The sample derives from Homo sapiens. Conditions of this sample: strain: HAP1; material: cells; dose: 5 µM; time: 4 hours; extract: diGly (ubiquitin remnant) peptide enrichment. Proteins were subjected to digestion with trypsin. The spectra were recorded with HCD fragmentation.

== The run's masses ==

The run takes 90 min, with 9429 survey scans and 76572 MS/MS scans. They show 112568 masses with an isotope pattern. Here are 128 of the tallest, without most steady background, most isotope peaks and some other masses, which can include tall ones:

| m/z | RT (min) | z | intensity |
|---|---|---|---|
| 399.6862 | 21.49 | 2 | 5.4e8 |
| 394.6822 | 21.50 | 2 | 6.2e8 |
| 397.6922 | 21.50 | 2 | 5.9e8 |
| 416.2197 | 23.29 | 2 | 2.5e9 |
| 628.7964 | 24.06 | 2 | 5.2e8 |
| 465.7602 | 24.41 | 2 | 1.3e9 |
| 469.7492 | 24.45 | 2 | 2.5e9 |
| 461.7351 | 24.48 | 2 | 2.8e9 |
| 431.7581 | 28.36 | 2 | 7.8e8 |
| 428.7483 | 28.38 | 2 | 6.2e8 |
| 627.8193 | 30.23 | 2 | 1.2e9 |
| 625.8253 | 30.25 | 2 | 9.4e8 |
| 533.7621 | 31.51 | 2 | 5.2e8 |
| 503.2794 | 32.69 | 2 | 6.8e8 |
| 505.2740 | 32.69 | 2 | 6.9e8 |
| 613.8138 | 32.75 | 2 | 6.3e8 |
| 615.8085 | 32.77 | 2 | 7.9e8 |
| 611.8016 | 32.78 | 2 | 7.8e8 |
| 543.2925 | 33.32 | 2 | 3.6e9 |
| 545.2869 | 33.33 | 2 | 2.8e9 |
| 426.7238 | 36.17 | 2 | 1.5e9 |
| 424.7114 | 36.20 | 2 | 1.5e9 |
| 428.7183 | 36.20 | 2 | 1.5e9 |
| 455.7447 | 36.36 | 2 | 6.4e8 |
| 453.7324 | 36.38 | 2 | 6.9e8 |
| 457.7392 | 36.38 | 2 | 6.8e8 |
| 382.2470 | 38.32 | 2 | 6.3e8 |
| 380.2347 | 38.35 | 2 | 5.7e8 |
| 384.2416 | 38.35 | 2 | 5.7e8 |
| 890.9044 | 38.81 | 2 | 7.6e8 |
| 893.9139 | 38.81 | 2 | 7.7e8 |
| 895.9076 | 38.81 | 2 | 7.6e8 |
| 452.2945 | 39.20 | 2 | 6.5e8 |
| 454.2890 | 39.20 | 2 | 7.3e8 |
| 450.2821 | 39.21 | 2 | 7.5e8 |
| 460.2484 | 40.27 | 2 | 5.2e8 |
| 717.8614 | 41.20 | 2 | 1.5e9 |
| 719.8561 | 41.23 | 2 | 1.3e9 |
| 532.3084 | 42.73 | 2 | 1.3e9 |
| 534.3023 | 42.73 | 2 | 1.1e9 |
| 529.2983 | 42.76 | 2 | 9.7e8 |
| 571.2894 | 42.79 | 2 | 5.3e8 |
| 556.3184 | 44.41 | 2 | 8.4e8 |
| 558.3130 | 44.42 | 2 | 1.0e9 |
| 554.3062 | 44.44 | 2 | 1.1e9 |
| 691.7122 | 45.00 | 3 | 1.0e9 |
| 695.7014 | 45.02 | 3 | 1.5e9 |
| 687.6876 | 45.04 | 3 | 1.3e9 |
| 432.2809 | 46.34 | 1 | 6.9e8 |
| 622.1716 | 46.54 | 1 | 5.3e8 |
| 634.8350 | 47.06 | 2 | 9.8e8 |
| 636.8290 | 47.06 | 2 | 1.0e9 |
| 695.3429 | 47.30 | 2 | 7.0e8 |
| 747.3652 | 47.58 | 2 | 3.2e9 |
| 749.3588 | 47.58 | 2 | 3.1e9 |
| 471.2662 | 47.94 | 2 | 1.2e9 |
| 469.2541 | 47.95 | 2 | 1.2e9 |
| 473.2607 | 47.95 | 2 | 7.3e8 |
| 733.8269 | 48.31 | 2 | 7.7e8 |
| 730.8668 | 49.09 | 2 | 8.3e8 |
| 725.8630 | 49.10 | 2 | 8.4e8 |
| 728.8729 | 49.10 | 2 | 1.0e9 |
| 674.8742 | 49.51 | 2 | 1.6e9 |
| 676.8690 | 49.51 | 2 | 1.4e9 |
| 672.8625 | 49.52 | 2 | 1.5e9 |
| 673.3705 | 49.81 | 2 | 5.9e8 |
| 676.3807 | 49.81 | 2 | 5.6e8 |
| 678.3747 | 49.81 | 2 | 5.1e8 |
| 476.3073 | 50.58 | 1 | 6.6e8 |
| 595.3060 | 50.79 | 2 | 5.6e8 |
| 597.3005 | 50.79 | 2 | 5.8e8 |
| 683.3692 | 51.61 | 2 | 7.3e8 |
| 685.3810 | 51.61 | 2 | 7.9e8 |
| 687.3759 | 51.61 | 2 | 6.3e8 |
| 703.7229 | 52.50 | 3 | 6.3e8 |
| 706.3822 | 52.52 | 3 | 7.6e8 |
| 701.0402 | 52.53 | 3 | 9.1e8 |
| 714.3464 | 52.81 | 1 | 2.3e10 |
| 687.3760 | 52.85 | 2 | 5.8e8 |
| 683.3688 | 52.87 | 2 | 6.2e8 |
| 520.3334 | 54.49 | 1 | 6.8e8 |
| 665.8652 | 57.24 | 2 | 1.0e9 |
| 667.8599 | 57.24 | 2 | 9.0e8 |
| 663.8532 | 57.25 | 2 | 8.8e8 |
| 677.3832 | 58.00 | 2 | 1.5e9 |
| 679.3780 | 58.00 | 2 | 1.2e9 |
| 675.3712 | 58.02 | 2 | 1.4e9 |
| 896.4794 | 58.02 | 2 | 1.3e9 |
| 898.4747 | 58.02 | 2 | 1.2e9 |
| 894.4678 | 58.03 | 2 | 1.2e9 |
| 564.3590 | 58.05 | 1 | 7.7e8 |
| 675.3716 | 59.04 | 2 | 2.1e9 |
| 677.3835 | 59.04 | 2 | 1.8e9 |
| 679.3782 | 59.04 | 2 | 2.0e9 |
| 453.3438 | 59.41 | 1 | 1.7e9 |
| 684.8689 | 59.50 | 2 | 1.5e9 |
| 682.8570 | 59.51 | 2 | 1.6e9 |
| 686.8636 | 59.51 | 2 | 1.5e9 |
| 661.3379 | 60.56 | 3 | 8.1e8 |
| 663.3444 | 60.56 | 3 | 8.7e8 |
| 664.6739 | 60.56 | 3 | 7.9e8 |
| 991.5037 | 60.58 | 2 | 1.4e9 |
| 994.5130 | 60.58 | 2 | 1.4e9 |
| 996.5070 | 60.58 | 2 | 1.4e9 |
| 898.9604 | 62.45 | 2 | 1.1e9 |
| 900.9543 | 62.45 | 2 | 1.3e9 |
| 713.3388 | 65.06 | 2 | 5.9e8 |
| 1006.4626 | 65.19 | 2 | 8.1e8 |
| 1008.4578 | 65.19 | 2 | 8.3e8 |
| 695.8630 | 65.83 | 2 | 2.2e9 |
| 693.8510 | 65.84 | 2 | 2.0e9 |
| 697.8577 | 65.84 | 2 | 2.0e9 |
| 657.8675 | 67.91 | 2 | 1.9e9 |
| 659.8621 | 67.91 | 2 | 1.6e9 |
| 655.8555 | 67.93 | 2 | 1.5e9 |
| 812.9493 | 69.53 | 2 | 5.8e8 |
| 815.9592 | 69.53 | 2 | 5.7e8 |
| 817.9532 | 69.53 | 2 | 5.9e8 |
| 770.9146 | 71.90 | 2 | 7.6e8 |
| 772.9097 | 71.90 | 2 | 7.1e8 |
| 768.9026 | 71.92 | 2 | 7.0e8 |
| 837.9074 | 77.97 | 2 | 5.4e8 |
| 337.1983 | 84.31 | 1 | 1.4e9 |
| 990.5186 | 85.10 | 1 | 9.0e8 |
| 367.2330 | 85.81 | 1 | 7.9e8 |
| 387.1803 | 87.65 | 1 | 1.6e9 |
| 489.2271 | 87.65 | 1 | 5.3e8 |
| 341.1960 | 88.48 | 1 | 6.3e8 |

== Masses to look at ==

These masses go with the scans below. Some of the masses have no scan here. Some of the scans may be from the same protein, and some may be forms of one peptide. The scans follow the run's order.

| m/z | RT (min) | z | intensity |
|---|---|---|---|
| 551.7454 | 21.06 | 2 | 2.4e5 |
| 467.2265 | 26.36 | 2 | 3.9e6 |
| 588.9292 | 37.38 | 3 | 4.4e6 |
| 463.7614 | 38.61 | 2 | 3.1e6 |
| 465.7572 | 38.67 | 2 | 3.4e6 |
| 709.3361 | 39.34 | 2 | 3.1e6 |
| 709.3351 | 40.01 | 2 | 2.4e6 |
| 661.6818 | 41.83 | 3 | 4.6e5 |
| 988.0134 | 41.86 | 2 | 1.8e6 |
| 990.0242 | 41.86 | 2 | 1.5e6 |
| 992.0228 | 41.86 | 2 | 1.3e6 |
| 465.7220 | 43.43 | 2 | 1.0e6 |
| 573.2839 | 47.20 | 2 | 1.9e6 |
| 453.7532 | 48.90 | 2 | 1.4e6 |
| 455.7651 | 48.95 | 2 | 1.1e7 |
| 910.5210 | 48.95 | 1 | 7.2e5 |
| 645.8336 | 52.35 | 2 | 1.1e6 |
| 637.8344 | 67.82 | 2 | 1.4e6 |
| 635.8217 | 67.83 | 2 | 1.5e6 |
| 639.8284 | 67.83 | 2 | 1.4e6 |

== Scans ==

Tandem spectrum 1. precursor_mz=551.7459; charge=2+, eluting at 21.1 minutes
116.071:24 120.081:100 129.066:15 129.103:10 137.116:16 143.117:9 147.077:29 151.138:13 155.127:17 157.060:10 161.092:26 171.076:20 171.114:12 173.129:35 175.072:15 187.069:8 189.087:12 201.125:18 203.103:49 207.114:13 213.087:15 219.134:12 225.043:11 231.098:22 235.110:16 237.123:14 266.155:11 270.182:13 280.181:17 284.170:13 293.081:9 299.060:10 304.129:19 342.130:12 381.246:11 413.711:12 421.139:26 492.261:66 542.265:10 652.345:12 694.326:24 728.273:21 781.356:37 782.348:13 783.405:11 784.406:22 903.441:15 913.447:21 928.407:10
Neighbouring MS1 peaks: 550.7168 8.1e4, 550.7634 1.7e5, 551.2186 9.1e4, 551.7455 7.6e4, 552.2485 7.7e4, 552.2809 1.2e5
Rank 1: SSFSSDPDEK(+4)
Certainty: 99%
Next best: -
Source protein: Proliferation marker protein Ki-67 (MKI67, P46013)
Interpreted peaks: y1 = 151.138, y2 = 280.181, y4 = 492.261, y6 = 694.326, y7 = 781.356, b2 = 175.072, b2-H2O = 157.060, b3-H2O = 304.129, a2 = 147.077, PDE internal = 342.130, Imm-F = 120.081

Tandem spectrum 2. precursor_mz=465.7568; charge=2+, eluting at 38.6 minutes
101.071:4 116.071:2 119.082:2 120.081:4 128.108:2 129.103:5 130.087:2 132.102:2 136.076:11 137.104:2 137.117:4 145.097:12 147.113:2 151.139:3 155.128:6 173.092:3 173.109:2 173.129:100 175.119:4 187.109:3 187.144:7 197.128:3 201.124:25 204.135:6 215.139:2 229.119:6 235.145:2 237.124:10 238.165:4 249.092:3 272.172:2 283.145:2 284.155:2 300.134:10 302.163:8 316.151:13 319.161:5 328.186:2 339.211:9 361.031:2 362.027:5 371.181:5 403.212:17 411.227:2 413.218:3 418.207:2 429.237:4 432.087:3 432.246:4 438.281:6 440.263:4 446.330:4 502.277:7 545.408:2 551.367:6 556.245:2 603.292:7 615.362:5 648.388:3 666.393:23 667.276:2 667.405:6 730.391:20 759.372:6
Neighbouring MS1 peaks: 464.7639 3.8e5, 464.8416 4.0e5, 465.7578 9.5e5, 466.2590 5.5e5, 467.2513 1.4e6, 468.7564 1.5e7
Rank 1: SLDLVTM(ox)K(+8)
Certainty: 99%
Next best: -
Source protein: Septin-6 (SEPTIN6, Q14141) (or a close relative)
Interpreted peaks: y1 = 155.128, y2 = 302.163, y3 = 403.212, y4 = 502.277, y5 = 615.362, y6 = 730.391, b2 = 201.124, b3 = 316.151, b4 = 429.237, y1-H2O = 137.117, y2-CH4SO = 238.165, y2-H2O = 284.155, y3-CH4SO = 339.211, y4-CH4SO = 438.281, y5-CH4SO = 551.367, y6-CH4SO = 666.393, b4-H2O = 411.227, a2 = 173.129, LD internal = 229.119, TM(ox) internal = 249.092, DLV internal = 328.186

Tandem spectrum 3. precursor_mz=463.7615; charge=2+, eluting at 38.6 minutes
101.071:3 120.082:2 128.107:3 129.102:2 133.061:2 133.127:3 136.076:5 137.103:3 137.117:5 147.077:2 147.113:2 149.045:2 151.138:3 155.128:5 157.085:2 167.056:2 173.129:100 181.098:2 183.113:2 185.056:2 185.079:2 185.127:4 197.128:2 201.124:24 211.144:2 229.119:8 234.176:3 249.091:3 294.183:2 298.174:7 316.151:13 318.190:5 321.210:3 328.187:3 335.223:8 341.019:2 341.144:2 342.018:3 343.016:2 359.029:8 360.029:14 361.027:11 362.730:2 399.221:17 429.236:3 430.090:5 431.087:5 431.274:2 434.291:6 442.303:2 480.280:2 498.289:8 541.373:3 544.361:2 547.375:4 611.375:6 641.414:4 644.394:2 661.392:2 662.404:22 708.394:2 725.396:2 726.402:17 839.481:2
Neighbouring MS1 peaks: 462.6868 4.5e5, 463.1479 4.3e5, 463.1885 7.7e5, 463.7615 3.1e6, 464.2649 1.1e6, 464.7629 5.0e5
Against scan 2, this peptide measures about 3.99 Da lighter. Shared peaks include that scan's b2, b3 and b4. Moved by the same mass: that scan's y1 to 151.138, y2 to 298.174, y3 to 399.221, y4 to 498.289, y5 to 611.375.
Rank 1: SLDLVTM(ox)K(+4)
Certainty: 99%
Next best: -
Source protein: Septin-6 (SEPTIN6, Q14141) (or a close relative)
Interpreted peaks: y1 = 151.138, y2 = 298.174, y3 = 399.221, y4 = 498.289, y5 = 611.375, y6 = 726.402, y7 = 839.481, b2 = 201.124, b3 = 316.151, b4 = 429.236, y1-H2O = 133.127, y2-CH4SO = 234.176, y3-CH4SO = 335.223, y4-CH4SO = 434.291, y4-H2O = 480.280, y5-CH4SO = 547.375, y6-CH4SO = 662.404, y6-H2O = 708.394, b2-H2O = 183.113, a2 = 173.129, LD internal = 229.119, TM(ox) internal = 249.091, DLV internal = 328.187

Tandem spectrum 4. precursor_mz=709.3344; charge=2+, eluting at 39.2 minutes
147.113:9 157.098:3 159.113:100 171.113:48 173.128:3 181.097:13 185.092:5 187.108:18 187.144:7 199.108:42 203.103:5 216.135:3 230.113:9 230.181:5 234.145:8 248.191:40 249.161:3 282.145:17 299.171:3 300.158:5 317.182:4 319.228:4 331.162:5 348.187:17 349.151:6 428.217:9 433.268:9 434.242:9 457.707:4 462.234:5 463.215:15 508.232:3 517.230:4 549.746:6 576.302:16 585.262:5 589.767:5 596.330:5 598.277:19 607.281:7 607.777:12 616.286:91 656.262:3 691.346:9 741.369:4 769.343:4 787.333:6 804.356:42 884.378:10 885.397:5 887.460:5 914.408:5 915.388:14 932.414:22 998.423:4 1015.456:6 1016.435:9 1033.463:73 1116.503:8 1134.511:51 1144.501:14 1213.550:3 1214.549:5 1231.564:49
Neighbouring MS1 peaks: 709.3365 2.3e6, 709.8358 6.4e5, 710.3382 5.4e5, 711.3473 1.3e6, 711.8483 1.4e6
Rank 1: SVPTTQC[+125.0477]LDNSK
Certainty: 90%
Next best: -
Source protein: Proliferation marker protein Ki-67 (MKI67, P46013)
Interpreted peaks: y1 = 147.113, y2 = 234.145, y3 = 348.187, y4 = 463.215, y5 = 576.302, y6 = 804.356, y7 = 932.414, y8 = 1033.463, y8²⁺ = 517.230, y9 = 1134.511, y10 = 1231.564, y10²⁺ = 616.286, b2 = 187.108, y2-H2O = 216.135, y3-NH3 = 331.162, y6-NH3 = 787.333, y7-H2O = 914.408, y7-NH3 = 915.388, y7-H2O²⁺ = 457.707, y8-H2O = 1015.456, y8-NH3 = 1016.435, y8-H2O²⁺ = 508.232, y9-H2O = 1116.503, y10-H2O = 1213.550, y10-H2O²⁺ = 607.281, y10-NH3²⁺ = 607.777, a2 = 159.113, PT-CO internal = 171.113, PT-H2O internal = 181.097, TT-H2O internal = 185.092, PT internal = 199.108, TT internal = 203.103, TQ internal = 230.113, PTT-H2O internal = 282.145, PTT internal = 300.158, PTTQ internal = 428.217

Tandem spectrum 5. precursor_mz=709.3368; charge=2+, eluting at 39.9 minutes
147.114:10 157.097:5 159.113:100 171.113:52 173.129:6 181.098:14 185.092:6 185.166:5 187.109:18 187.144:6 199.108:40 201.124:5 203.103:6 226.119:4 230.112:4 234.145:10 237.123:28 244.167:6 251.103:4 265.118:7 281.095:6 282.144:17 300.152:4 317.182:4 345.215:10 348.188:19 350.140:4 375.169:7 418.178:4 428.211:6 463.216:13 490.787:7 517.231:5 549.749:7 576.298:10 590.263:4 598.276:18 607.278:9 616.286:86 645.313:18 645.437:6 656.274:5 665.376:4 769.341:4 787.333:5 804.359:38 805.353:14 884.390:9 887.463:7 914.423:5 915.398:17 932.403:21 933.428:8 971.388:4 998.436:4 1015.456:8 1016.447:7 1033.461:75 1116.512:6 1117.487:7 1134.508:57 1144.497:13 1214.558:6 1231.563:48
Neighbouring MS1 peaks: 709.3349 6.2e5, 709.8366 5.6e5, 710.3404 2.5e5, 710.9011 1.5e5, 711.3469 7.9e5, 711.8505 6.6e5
The same precursor as scan 4. The peaks in common include that scan's y5, y6, y7, y8, y8²⁺, y9, y10 and y10²⁺.
Rank 1: SVPTTQC[+125.0477]LDNSK
Certainty: 90%
Next best: -
Source protein: Proliferation marker protein Ki-67 (MKI67, P46013)
Interpreted peaks: y1 = 147.114, y2 = 234.145, y3 = 348.188, y4 = 463.216, y5 = 576.298, y6 = 804.359, y7 = 932.403, y8 = 1033.461, y8²⁺ = 517.231, y9 = 1134.508, y10 = 1231.563, y10²⁺ = 616.286, b2 = 187.109, y6-NH3 = 787.333, y7-NH3 = 915.398, y8-H2O = 1015.456, y8-NH3 = 1016.447, y9-H2O = 1116.512, y9-NH3 = 1117.487, y10-H2O²⁺ = 607.278, a2 = 159.113, PT-CO internal = 171.113, PT-H2O internal = 181.098, TT-H2O internal = 185.092, PT internal = 199.108, TT internal = 203.103, TQ internal = 230.112, PTTQ internal = 428.211, PTTQC[+125.0477] internal = 656.274

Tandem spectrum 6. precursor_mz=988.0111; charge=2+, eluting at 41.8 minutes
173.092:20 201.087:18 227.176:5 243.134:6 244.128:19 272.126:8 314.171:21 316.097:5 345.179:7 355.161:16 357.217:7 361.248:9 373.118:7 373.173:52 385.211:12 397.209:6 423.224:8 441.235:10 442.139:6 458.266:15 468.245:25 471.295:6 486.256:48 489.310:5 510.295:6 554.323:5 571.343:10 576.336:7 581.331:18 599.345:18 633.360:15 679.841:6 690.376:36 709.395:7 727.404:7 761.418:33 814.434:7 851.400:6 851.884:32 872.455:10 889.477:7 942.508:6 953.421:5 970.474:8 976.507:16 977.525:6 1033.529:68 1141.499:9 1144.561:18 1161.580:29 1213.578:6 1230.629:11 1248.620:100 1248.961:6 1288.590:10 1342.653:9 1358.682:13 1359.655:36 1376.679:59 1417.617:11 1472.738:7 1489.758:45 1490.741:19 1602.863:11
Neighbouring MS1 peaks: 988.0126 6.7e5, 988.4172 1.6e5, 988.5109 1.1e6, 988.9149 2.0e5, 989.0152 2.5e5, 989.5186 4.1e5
Rank 1: TAAELLQSQGSQAGGSQTLK
Certainty: 99%
Next best: -
Source protein: Septin-6 (SEPTIN6, Q14141)
Interpreted peaks: y3 = 361.248, y4 = 489.310, y5 = 576.336, y6 = 633.360, y7 = 690.376, y8 = 761.418, y9 = 889.477, y10 = 976.507, y11 = 1033.529, y12 = 1161.580, y13 = 1248.620, y14 = 1376.679, y15 = 1489.758, y16 = 1602.863, b2 = 173.092, b3 = 244.128, b4 = 373.173, b5 = 486.256, b6 = 599.345, b7 = 727.404, b8 = 814.434, b14 = 1342.653, y4-H2O = 471.295, y9-NH3 = 872.455, y12-NH3 = 1144.561, y13-H2O = 1230.629, y14-H2O = 1358.682, y14-NH3 = 1359.655, y14-H2O²⁺ = 679.841, y15-NH3 = 1472.738, b4-H2O = 355.161, b5-H2O = 468.245, b6-H2O = 581.331, b7-H2O = 709.395, a4 = 345.179, a6 = 571.343, AE internal = 201.087, LL internal = 227.176, EL internal = 243.134, AAE internal = 272.126, AEL internal = 314.171, AAEL internal = 385.211

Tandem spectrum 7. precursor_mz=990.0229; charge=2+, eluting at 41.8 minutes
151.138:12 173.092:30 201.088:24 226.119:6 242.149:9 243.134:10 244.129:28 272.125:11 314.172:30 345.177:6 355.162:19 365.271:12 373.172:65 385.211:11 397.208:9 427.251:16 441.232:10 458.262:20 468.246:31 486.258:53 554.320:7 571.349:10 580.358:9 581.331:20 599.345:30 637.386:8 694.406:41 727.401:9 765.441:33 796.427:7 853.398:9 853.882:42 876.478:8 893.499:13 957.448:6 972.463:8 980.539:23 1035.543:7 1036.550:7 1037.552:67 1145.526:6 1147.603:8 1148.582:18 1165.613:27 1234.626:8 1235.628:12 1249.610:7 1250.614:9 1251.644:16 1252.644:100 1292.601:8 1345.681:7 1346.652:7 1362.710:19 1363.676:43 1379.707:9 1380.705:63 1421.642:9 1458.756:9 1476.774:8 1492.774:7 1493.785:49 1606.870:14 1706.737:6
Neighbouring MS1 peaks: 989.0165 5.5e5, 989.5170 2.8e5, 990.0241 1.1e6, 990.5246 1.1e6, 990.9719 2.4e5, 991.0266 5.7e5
Against scan 6, this peptide measures about 4.02 Da heavier. Recurring here: scan 6's b2, b3, b4, b5, b6 and b7. Moved by the same mass: scan 6's y3 to 365.271, y5 to 580.358, y6 to 637.386, y7 to 694.406, y8 to 765.441.
Rank 1: TAAELLQSQGSQAGGSQTLK(+4)
Certainty: 99%
Next best: -
Source protein: Septin-6 (SEPTIN6, Q14141)
Interpreted peaks: y1 = 151.138, y3 = 365.271, y5 = 580.358, y6 = 637.386, y7 = 694.406, y8 = 765.441, y9 = 893.499, y10 = 980.539, y11 = 1037.552, y12 = 1165.613, y13 = 1252.644, y14 = 1380.705, y15 = 1493.785, y16 = 1606.870, b2 = 173.092, b3 = 244.129, b4 = 373.172, b5 = 486.258, b6 = 599.345, b7 = 727.401, y9-NH3 = 876.478, y12-H2O = 1147.603, y12-NH3 = 1148.582, y13-H2O = 1234.626, y13-NH3 = 1235.628, y14-NH3 = 1363.676, y15-NH3 = 1476.774, b3-H2O = 226.119, b4-H2O = 355.162, b5-H2O = 468.246, b6-H2O = 581.331, b8-H2O = 796.427, a4 = 345.177, a5 = 458.262, a6 = 571.349, AE internal = 201.088, LQ internal = 242.149, EL internal = 243.134, AAE internal = 272.125, AEL internal = 314.172, AAEL internal = 385.211

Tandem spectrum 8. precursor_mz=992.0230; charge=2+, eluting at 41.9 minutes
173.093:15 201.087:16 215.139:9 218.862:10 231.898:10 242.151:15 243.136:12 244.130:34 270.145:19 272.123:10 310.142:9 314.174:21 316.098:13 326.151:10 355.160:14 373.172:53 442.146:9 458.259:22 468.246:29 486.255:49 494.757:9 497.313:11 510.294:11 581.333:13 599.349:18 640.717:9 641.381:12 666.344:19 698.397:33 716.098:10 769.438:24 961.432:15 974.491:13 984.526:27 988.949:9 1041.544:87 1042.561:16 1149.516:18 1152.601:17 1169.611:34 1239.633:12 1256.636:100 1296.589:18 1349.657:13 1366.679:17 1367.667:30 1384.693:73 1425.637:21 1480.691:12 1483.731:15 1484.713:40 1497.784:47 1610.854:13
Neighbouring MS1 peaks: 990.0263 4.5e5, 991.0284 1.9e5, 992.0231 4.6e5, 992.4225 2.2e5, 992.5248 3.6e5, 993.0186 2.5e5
Compared with scan 6, the neutral mass is about 8.02 Da heavier. Recurring here: scan 6's b2, b3, b4, b5 and b6. Shifted by that mass: that scan's y6 to 641.381, y7 to 698.397, y8 to 769.438, y10 to 984.526, y11 to 1041.544.
Rank 1: TAAELLQSQGSQAGGSQTLK(+8)
Certainty: 99%
Next best: -
Source protein: Septin-6 (SEPTIN6, Q14141)
Interpreted peaks: y4 = 497.313, y6 = 641.381, y7 = 698.397, y8 = 769.438, y10 = 984.526, y11 = 1041.544, y12 = 1169.611, y13 = 1256.636, y14 = 1384.693, y15 = 1497.784, y16 = 1610.854, b2 = 173.093, b3 = 244.130, b4 = 373.172, b5 = 486.255, b6 = 599.349, y14-H2O = 1366.679, y14-NH3 = 1367.667, b4-H2O = 355.160, b5-H2O = 468.246, b6-H2O = 581.333, a5 = 458.259, AE internal = 201.087, TL internal = 215.139, LQ internal = 242.151, EL internal = 243.136, AAE internal = 272.123, AEL internal = 314.174

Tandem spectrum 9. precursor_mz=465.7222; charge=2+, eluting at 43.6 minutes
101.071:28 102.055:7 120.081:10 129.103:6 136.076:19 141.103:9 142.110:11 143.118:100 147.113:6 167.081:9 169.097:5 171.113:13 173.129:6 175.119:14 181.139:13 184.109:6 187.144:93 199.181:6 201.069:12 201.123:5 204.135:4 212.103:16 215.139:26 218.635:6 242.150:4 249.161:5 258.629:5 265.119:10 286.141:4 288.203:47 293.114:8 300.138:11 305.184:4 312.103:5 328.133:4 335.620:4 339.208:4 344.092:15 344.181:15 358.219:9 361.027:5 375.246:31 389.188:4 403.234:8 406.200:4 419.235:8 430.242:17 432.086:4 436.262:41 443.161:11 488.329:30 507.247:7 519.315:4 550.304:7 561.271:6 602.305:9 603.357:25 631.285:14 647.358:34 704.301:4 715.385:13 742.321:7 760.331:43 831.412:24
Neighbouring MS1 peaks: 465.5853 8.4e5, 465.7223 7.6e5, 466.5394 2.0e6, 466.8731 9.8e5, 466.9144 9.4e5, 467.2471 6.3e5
Rank 1: GIEC[+125.0477]DIR
Certainty: 90%
Next best: -
Source protein: Proliferation marker protein Ki-67 (MKI67, P46013)
Interpreted peaks: y1 = 175.119, y2 = 288.203, y3 = 403.234, y4 = 631.285, y5 = 760.331, b2 = 171.113, y5-H2O = 742.321, a2 = 143.118, Imm-E = 102.055

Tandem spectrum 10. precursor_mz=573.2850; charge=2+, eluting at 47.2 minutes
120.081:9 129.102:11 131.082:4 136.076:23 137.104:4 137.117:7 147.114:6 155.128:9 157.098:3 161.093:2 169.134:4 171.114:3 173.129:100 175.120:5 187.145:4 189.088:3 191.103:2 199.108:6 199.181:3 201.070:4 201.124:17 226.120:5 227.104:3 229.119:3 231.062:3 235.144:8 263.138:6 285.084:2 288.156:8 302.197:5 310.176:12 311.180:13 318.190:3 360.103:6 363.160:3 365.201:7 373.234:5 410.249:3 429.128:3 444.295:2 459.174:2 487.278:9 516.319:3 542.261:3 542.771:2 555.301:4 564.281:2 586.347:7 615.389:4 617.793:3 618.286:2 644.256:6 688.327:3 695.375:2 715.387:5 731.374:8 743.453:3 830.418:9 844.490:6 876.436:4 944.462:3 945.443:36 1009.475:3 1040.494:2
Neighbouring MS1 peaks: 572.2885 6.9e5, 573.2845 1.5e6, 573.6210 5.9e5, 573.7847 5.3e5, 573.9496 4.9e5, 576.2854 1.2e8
Rank 1: SLDDEVNAFK(+8)
Certainty: 99%
Next best: -
Source protein: Septin-6 (SEPTIN6, Q14141)
Interpreted peaks: y1 = 155.128, y2 = 302.197, y3 = 373.234, y4 = 487.278, y5 = 586.347, y6 = 715.387, y7 = 830.418, y8 = 945.443, b2 = 201.124, y1-H2O = 137.117, a2 = 173.129, a3 = 288.156, parent-H2O²⁺ = 564.281, LD internal = 229.119, DD internal = 231.062, DDE internal = 360.103, DDEV internal = 459.174, Imm-F = 120.081

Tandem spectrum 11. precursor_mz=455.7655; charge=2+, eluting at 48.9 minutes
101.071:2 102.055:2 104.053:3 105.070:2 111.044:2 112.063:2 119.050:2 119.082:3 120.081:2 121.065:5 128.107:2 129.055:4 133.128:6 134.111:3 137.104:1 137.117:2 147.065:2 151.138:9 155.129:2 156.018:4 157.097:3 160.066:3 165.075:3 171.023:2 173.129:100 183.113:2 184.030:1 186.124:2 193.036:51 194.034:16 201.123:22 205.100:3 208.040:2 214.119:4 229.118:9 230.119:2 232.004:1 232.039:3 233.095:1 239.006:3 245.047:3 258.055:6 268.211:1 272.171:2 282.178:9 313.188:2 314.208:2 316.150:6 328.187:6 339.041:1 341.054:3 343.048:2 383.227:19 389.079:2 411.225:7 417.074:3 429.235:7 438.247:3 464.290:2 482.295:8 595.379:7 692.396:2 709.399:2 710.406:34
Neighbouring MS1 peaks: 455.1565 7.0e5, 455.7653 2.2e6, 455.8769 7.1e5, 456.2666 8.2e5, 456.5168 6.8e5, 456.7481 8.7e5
Compared with scan 3, the neutral mass is about 15.99 Da lighter. The peaks in common include scan 3's b2, b3, b4 and y1. Shifted by that mass: that scan's y2 to 282.178, y3 to 383.227, y4 to 482.295, y5 to 595.379, y6 to 710.406.
Rank 1: SLDLVTMK(+4)
Certainty: 99%
Next best: -
Source protein: Septin-6 (SEPTIN6, Q14141) (or a close relative)
Interpreted peaks: y1 = 151.138, y2 = 282.178, y3 = 383.227, y4 = 482.295, y5 = 595.379, y6 = 710.406, b2 = 201.123, b3 = 316.150, b4 = 429.235, y1-H2O = 133.128, y1-NH3 = 134.111, y6-H2O = 692.396, b2-H2O = 183.113, b4-H2O = 411.225, a2 = 173.129, TM-CO internal = 205.100, LD internal = 229.118, TM internal = 233.095, LVT internal = 314.208, DLV internal = 328.187, Imm-M = 104.053

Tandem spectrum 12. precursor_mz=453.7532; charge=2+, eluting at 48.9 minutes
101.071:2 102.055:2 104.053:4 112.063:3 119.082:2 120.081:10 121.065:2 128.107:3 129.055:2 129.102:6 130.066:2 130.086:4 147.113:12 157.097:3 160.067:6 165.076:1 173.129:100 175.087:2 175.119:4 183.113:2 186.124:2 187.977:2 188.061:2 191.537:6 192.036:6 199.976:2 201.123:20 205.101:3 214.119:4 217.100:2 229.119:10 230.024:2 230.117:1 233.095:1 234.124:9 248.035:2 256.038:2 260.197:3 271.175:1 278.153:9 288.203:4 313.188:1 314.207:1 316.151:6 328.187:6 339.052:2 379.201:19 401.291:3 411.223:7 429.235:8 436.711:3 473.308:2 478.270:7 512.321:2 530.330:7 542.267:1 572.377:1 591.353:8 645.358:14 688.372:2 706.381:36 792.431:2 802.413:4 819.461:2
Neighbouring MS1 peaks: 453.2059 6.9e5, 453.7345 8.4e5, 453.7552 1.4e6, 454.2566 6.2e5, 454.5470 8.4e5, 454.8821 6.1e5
Against scan 11, the neutral mass is about 4.02 Da lighter. The peaks in common include scan 11's b2, b3 and b4. Shifted by that mass: scan 11's y1 to 147.113, y2 to 278.153, y3 to 379.201, y4 to 478.270, y5 to 591.353.
Rank 1: SLDLVTMK
Certainty: 99%
Next best: -
Source protein: Septin-6 (SEPTIN6, Q14141) (or a close relative)
Interpreted peaks: y1 = 147.113, y2 = 278.153, y3 = 379.201, y4 = 478.270, y5 = 591.353, y6 = 706.381, y7 = 819.461, b2 = 201.123, b3 = 316.151, b4 = 429.235, y1-H2O = 129.102, y1-NH3 = 130.086, y6-H2O = 688.372, b2-H2O = 183.113, b4-H2O = 411.223, a2 = 173.129, TM-CO internal = 205.101, LD internal = 229.119, TM internal = 233.095, LVT internal = 314.207, DLV internal = 328.187, Imm-M = 104.053
Probable co-eluting peptide: NFDEILR/2 at m/z 453.74, with y1 = 175.119, y2 = 288.203, y3 = 401.291, y4 = 530.330, y5 = 645.358, y6 = 792.431

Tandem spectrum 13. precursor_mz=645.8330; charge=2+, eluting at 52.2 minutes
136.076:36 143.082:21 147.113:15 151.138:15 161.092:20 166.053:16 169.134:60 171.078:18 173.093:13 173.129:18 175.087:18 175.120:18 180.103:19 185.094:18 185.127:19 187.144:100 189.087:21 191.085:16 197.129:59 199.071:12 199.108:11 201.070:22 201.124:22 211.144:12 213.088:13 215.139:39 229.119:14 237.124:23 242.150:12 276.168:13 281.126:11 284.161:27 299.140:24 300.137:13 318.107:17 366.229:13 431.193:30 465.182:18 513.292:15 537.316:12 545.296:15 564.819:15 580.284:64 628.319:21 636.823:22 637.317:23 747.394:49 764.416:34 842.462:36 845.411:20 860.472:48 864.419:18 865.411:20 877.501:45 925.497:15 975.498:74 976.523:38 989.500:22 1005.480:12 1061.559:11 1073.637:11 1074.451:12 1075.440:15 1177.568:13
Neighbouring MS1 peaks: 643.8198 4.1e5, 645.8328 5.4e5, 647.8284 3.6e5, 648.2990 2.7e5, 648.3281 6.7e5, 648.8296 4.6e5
Rank 1: STLM(ox)DTLFNTK(+4)
Certainty: 99%
Next best: -
Source protein: Septin-6 (SEPTIN6, Q14141) (or a close relative)
Interpreted peaks: y1 = 151.138, y3 = 366.229, y4 = 513.292, y7 = 842.462, y8 = 989.500, b2 = 189.087, y8-CH4SO = 925.497, b2-H2O = 171.078, b3-H2O = 284.161, b4-H2O = 431.193, a2 = 161.092, parent-H2O²⁺ = 636.823, parent-NH3²⁺ = 637.317

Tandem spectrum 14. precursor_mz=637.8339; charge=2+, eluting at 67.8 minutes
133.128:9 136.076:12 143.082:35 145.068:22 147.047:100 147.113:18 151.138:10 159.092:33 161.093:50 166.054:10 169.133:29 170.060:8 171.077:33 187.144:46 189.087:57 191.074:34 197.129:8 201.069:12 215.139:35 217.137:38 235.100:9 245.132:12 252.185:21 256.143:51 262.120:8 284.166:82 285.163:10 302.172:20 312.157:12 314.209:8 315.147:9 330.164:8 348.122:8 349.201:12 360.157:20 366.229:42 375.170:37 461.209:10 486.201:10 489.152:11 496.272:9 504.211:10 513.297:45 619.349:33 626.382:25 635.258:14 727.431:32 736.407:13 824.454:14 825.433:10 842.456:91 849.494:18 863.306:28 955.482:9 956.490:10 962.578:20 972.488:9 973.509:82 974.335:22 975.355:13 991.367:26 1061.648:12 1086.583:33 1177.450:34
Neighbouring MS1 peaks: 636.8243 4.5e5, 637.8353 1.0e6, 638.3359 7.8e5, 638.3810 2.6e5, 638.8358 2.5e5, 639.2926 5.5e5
Relative to scan 13, this peptide measures about 16.00 Da lighter. Shared peaks include that scan's b2, y1, y3, y4 and y7.
Rank 1: STLMDTLFNTK(+4)
Certainty: 99%
Next best: -
Source protein: Septin-6 (SEPTIN6, Q14141) (or a close relative)
Interpreted peaks: y1 = 151.138, y2 = 252.185, y3 = 366.229, y4 = 513.297, y5 = 626.382, y6 = 727.431, y7 = 842.456, y9 = 1086.583, b2 = 189.087, b3 = 302.172, y1-H2O = 133.128, y3-NH3 = 349.201, y4-NH3 = 496.272, y7-H2O = 824.454, y7-NH3 = 825.433, y8-H2O = 955.482, b2-H2O = 171.077, a2 = 161.093, TL-CO internal = 187.144, TL-H2O internal = 197.129, TL internal = 215.139, LM-CO internal = 217.137, LM internal = 245.132, FN internal = 262.120, DTL-H2O internal = 312.157, DTL internal = 330.164, MDT internal = 348.122, LMD internal = 360.157, TLMD internal = 461.209, y8-H2O iso1 = 956.490

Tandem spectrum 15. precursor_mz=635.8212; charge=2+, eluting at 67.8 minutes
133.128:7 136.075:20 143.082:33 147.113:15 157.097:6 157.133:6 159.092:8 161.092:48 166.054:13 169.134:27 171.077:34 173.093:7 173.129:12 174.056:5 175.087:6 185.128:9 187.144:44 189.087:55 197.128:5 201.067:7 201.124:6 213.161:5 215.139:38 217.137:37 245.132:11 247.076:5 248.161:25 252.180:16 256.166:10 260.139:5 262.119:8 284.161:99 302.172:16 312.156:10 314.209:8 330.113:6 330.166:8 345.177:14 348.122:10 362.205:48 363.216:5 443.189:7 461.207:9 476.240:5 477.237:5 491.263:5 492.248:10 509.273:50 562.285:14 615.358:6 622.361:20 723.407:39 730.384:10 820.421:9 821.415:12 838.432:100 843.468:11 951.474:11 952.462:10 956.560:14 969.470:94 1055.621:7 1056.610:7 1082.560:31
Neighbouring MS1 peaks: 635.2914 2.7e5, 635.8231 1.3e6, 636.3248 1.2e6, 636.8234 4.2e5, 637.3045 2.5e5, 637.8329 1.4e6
Compared with scan 14, this peptide measures about 4.03 Da lighter. Shared peaks include that scan's b2 and b3. Shifted by that mass: scan 14's y1 to 147.113, y2 to 248.161, y3 to 362.205, y4 to 509.273, y5 to 622.361.
Rank 1: STLMDTLFNTK
Certainty: 99%
Next best: -
Source protein: Septin-6 (SEPTIN6, Q14141) (or a close relative)
Interpreted peaks: y1 = 147.113, y2 = 248.161, y3 = 362.205, y4 = 509.273, y5 = 622.361, y6 = 723.407, y7 = 838.432, y8 = 969.470, y9 = 1082.560, b2 = 189.087, b3 = 302.172, y3-NH3 = 345.177, y4-H2O = 491.263, y4-NH3 = 492.248, y7-H2O = 820.421, y7-NH3 = 821.415, y8-H2O²⁺ = 476.240, b2-H2O = 171.077, b3-H2O = 284.161, a2 = 161.092, TL-CO internal = 187.144, TL-H2O internal = 197.128, TL internal = 215.139, LM-CO internal = 217.137, LM internal = 245.132, MD internal = 247.076, FN internal = 262.119, DTL-H2O internal = 312.156, MDT-H2O internal = 330.113, DTL internal = 330.166, MDT internal = 348.122, TLMD internal = 461.207, DTLF internal = 477.237

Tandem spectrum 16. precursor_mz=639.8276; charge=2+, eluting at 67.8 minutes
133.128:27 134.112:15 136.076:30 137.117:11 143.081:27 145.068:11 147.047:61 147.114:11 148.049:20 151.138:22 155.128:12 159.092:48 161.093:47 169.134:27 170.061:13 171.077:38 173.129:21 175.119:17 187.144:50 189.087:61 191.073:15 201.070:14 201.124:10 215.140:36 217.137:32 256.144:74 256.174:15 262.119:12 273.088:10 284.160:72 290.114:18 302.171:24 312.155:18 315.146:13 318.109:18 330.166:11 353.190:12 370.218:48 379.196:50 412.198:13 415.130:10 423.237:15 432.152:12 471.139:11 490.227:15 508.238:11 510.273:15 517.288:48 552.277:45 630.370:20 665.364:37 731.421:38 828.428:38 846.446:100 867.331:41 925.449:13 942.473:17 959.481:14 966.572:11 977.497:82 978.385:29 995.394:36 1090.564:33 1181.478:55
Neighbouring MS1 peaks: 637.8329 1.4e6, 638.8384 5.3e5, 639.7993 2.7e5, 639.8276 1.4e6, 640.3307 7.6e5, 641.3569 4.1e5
Compared with scan 15, this peptide measures about 8.01 Da heavier. The peaks in common include that scan's b2 and b3. Shifted by that mass: that scan's y1 to 155.128, y2 to 256.174, y3 to 370.218, y4 to 517.288, y5 to 630.370.
Rank 1: STLMDTLFNTK(+8)
Certainty: 99%
Next best: -
Source protein: Septin-6 (SEPTIN6, Q14141) (or a close relative)
Interpreted peaks: y1 = 155.128, y2 = 256.174, y3 = 370.218, y4 = 517.288, y5 = 630.370, y6 = 731.421, y7 = 846.446, y8 = 977.497, y9 = 1090.564, b2 = 189.087, b3 = 302.171, y1-H2O = 137.117, y3-NH3 = 353.190, y7-H2O = 828.428, y8-H2O = 959.481, b2-H2O = 171.077, b3-H2O = 284.160, a2 = 161.093, DTL-H2O internal = 312.155, DTL internal = 330.166

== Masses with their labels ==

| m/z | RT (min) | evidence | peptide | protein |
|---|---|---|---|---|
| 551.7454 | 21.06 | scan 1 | SSFSSDPDEK(+4) | MKI67 |
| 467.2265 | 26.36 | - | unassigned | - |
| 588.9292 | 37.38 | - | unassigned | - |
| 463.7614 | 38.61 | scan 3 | SLDLVTM(ox)K(+4) | SEPTIN6 (or a close relative) |
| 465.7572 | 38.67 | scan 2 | SLDLVTM(ox)K(+8) | SEPTIN6 (or a close relative) |
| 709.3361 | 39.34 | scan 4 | SVPTTQC[+125.0477]LDNSK | MKI67 |
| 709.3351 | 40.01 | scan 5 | SVPTTQC[+125.0477]LDNSK | MKI67 |
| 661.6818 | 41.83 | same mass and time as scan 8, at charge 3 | TAAELLQSQGSQAGGSQTLK(+8) | SEPTIN6 |
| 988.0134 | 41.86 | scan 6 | TAAELLQSQGSQAGGSQTLK | SEPTIN6 |
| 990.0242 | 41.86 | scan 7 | TAAELLQSQGSQAGGSQTLK(+4) | SEPTIN6 |
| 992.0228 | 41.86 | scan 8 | TAAELLQSQGSQAGGSQTLK(+8) | SEPTIN6 |
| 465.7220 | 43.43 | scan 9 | GIEC[+125.0477]DIR | MKI67 |
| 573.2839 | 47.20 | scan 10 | SLDDEVNAFK(+8) | SEPTIN6 |
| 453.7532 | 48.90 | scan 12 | SLDLVTMK | SEPTIN6 (or a close relative) |
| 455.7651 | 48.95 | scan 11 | SLDLVTMK(+4) | SEPTIN6 (or a close relative) |
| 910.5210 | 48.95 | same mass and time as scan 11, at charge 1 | SLDLVTMK(+4) | SEPTIN6 (or a close relative) |
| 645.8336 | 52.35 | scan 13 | STLM(ox)DTLFNTK(+4) | SEPTIN6 (or a close relative) |
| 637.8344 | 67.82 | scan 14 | STLMDTLFNTK(+4) | SEPTIN6 (or a close relative) |
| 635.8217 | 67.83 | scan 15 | STLMDTLFNTK | SEPTIN6 (or a close relative) |
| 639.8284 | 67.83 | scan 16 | STLMDTLFNTK(+8) | SEPTIN6 (or a close relative) |

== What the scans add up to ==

- Scans 1, 4, 5 and 9: 3 peptides of Proliferation marker protein Ki-67 (MKI67, P46013). These scans cover residues 32-38, 127-136 and 220-231 of its 3256 residues.
- Scans 2, 3, 6, 7, 8, 10, 11, 12, 13, 14, 15 and 16: 4 peptides of Septin-6 (SEPTIN6, Q14141). These scans cover residues 56-66, 164-171, 388-397 and 401-420 of its 434 residues. 2 of the peptides could also come from a close relative.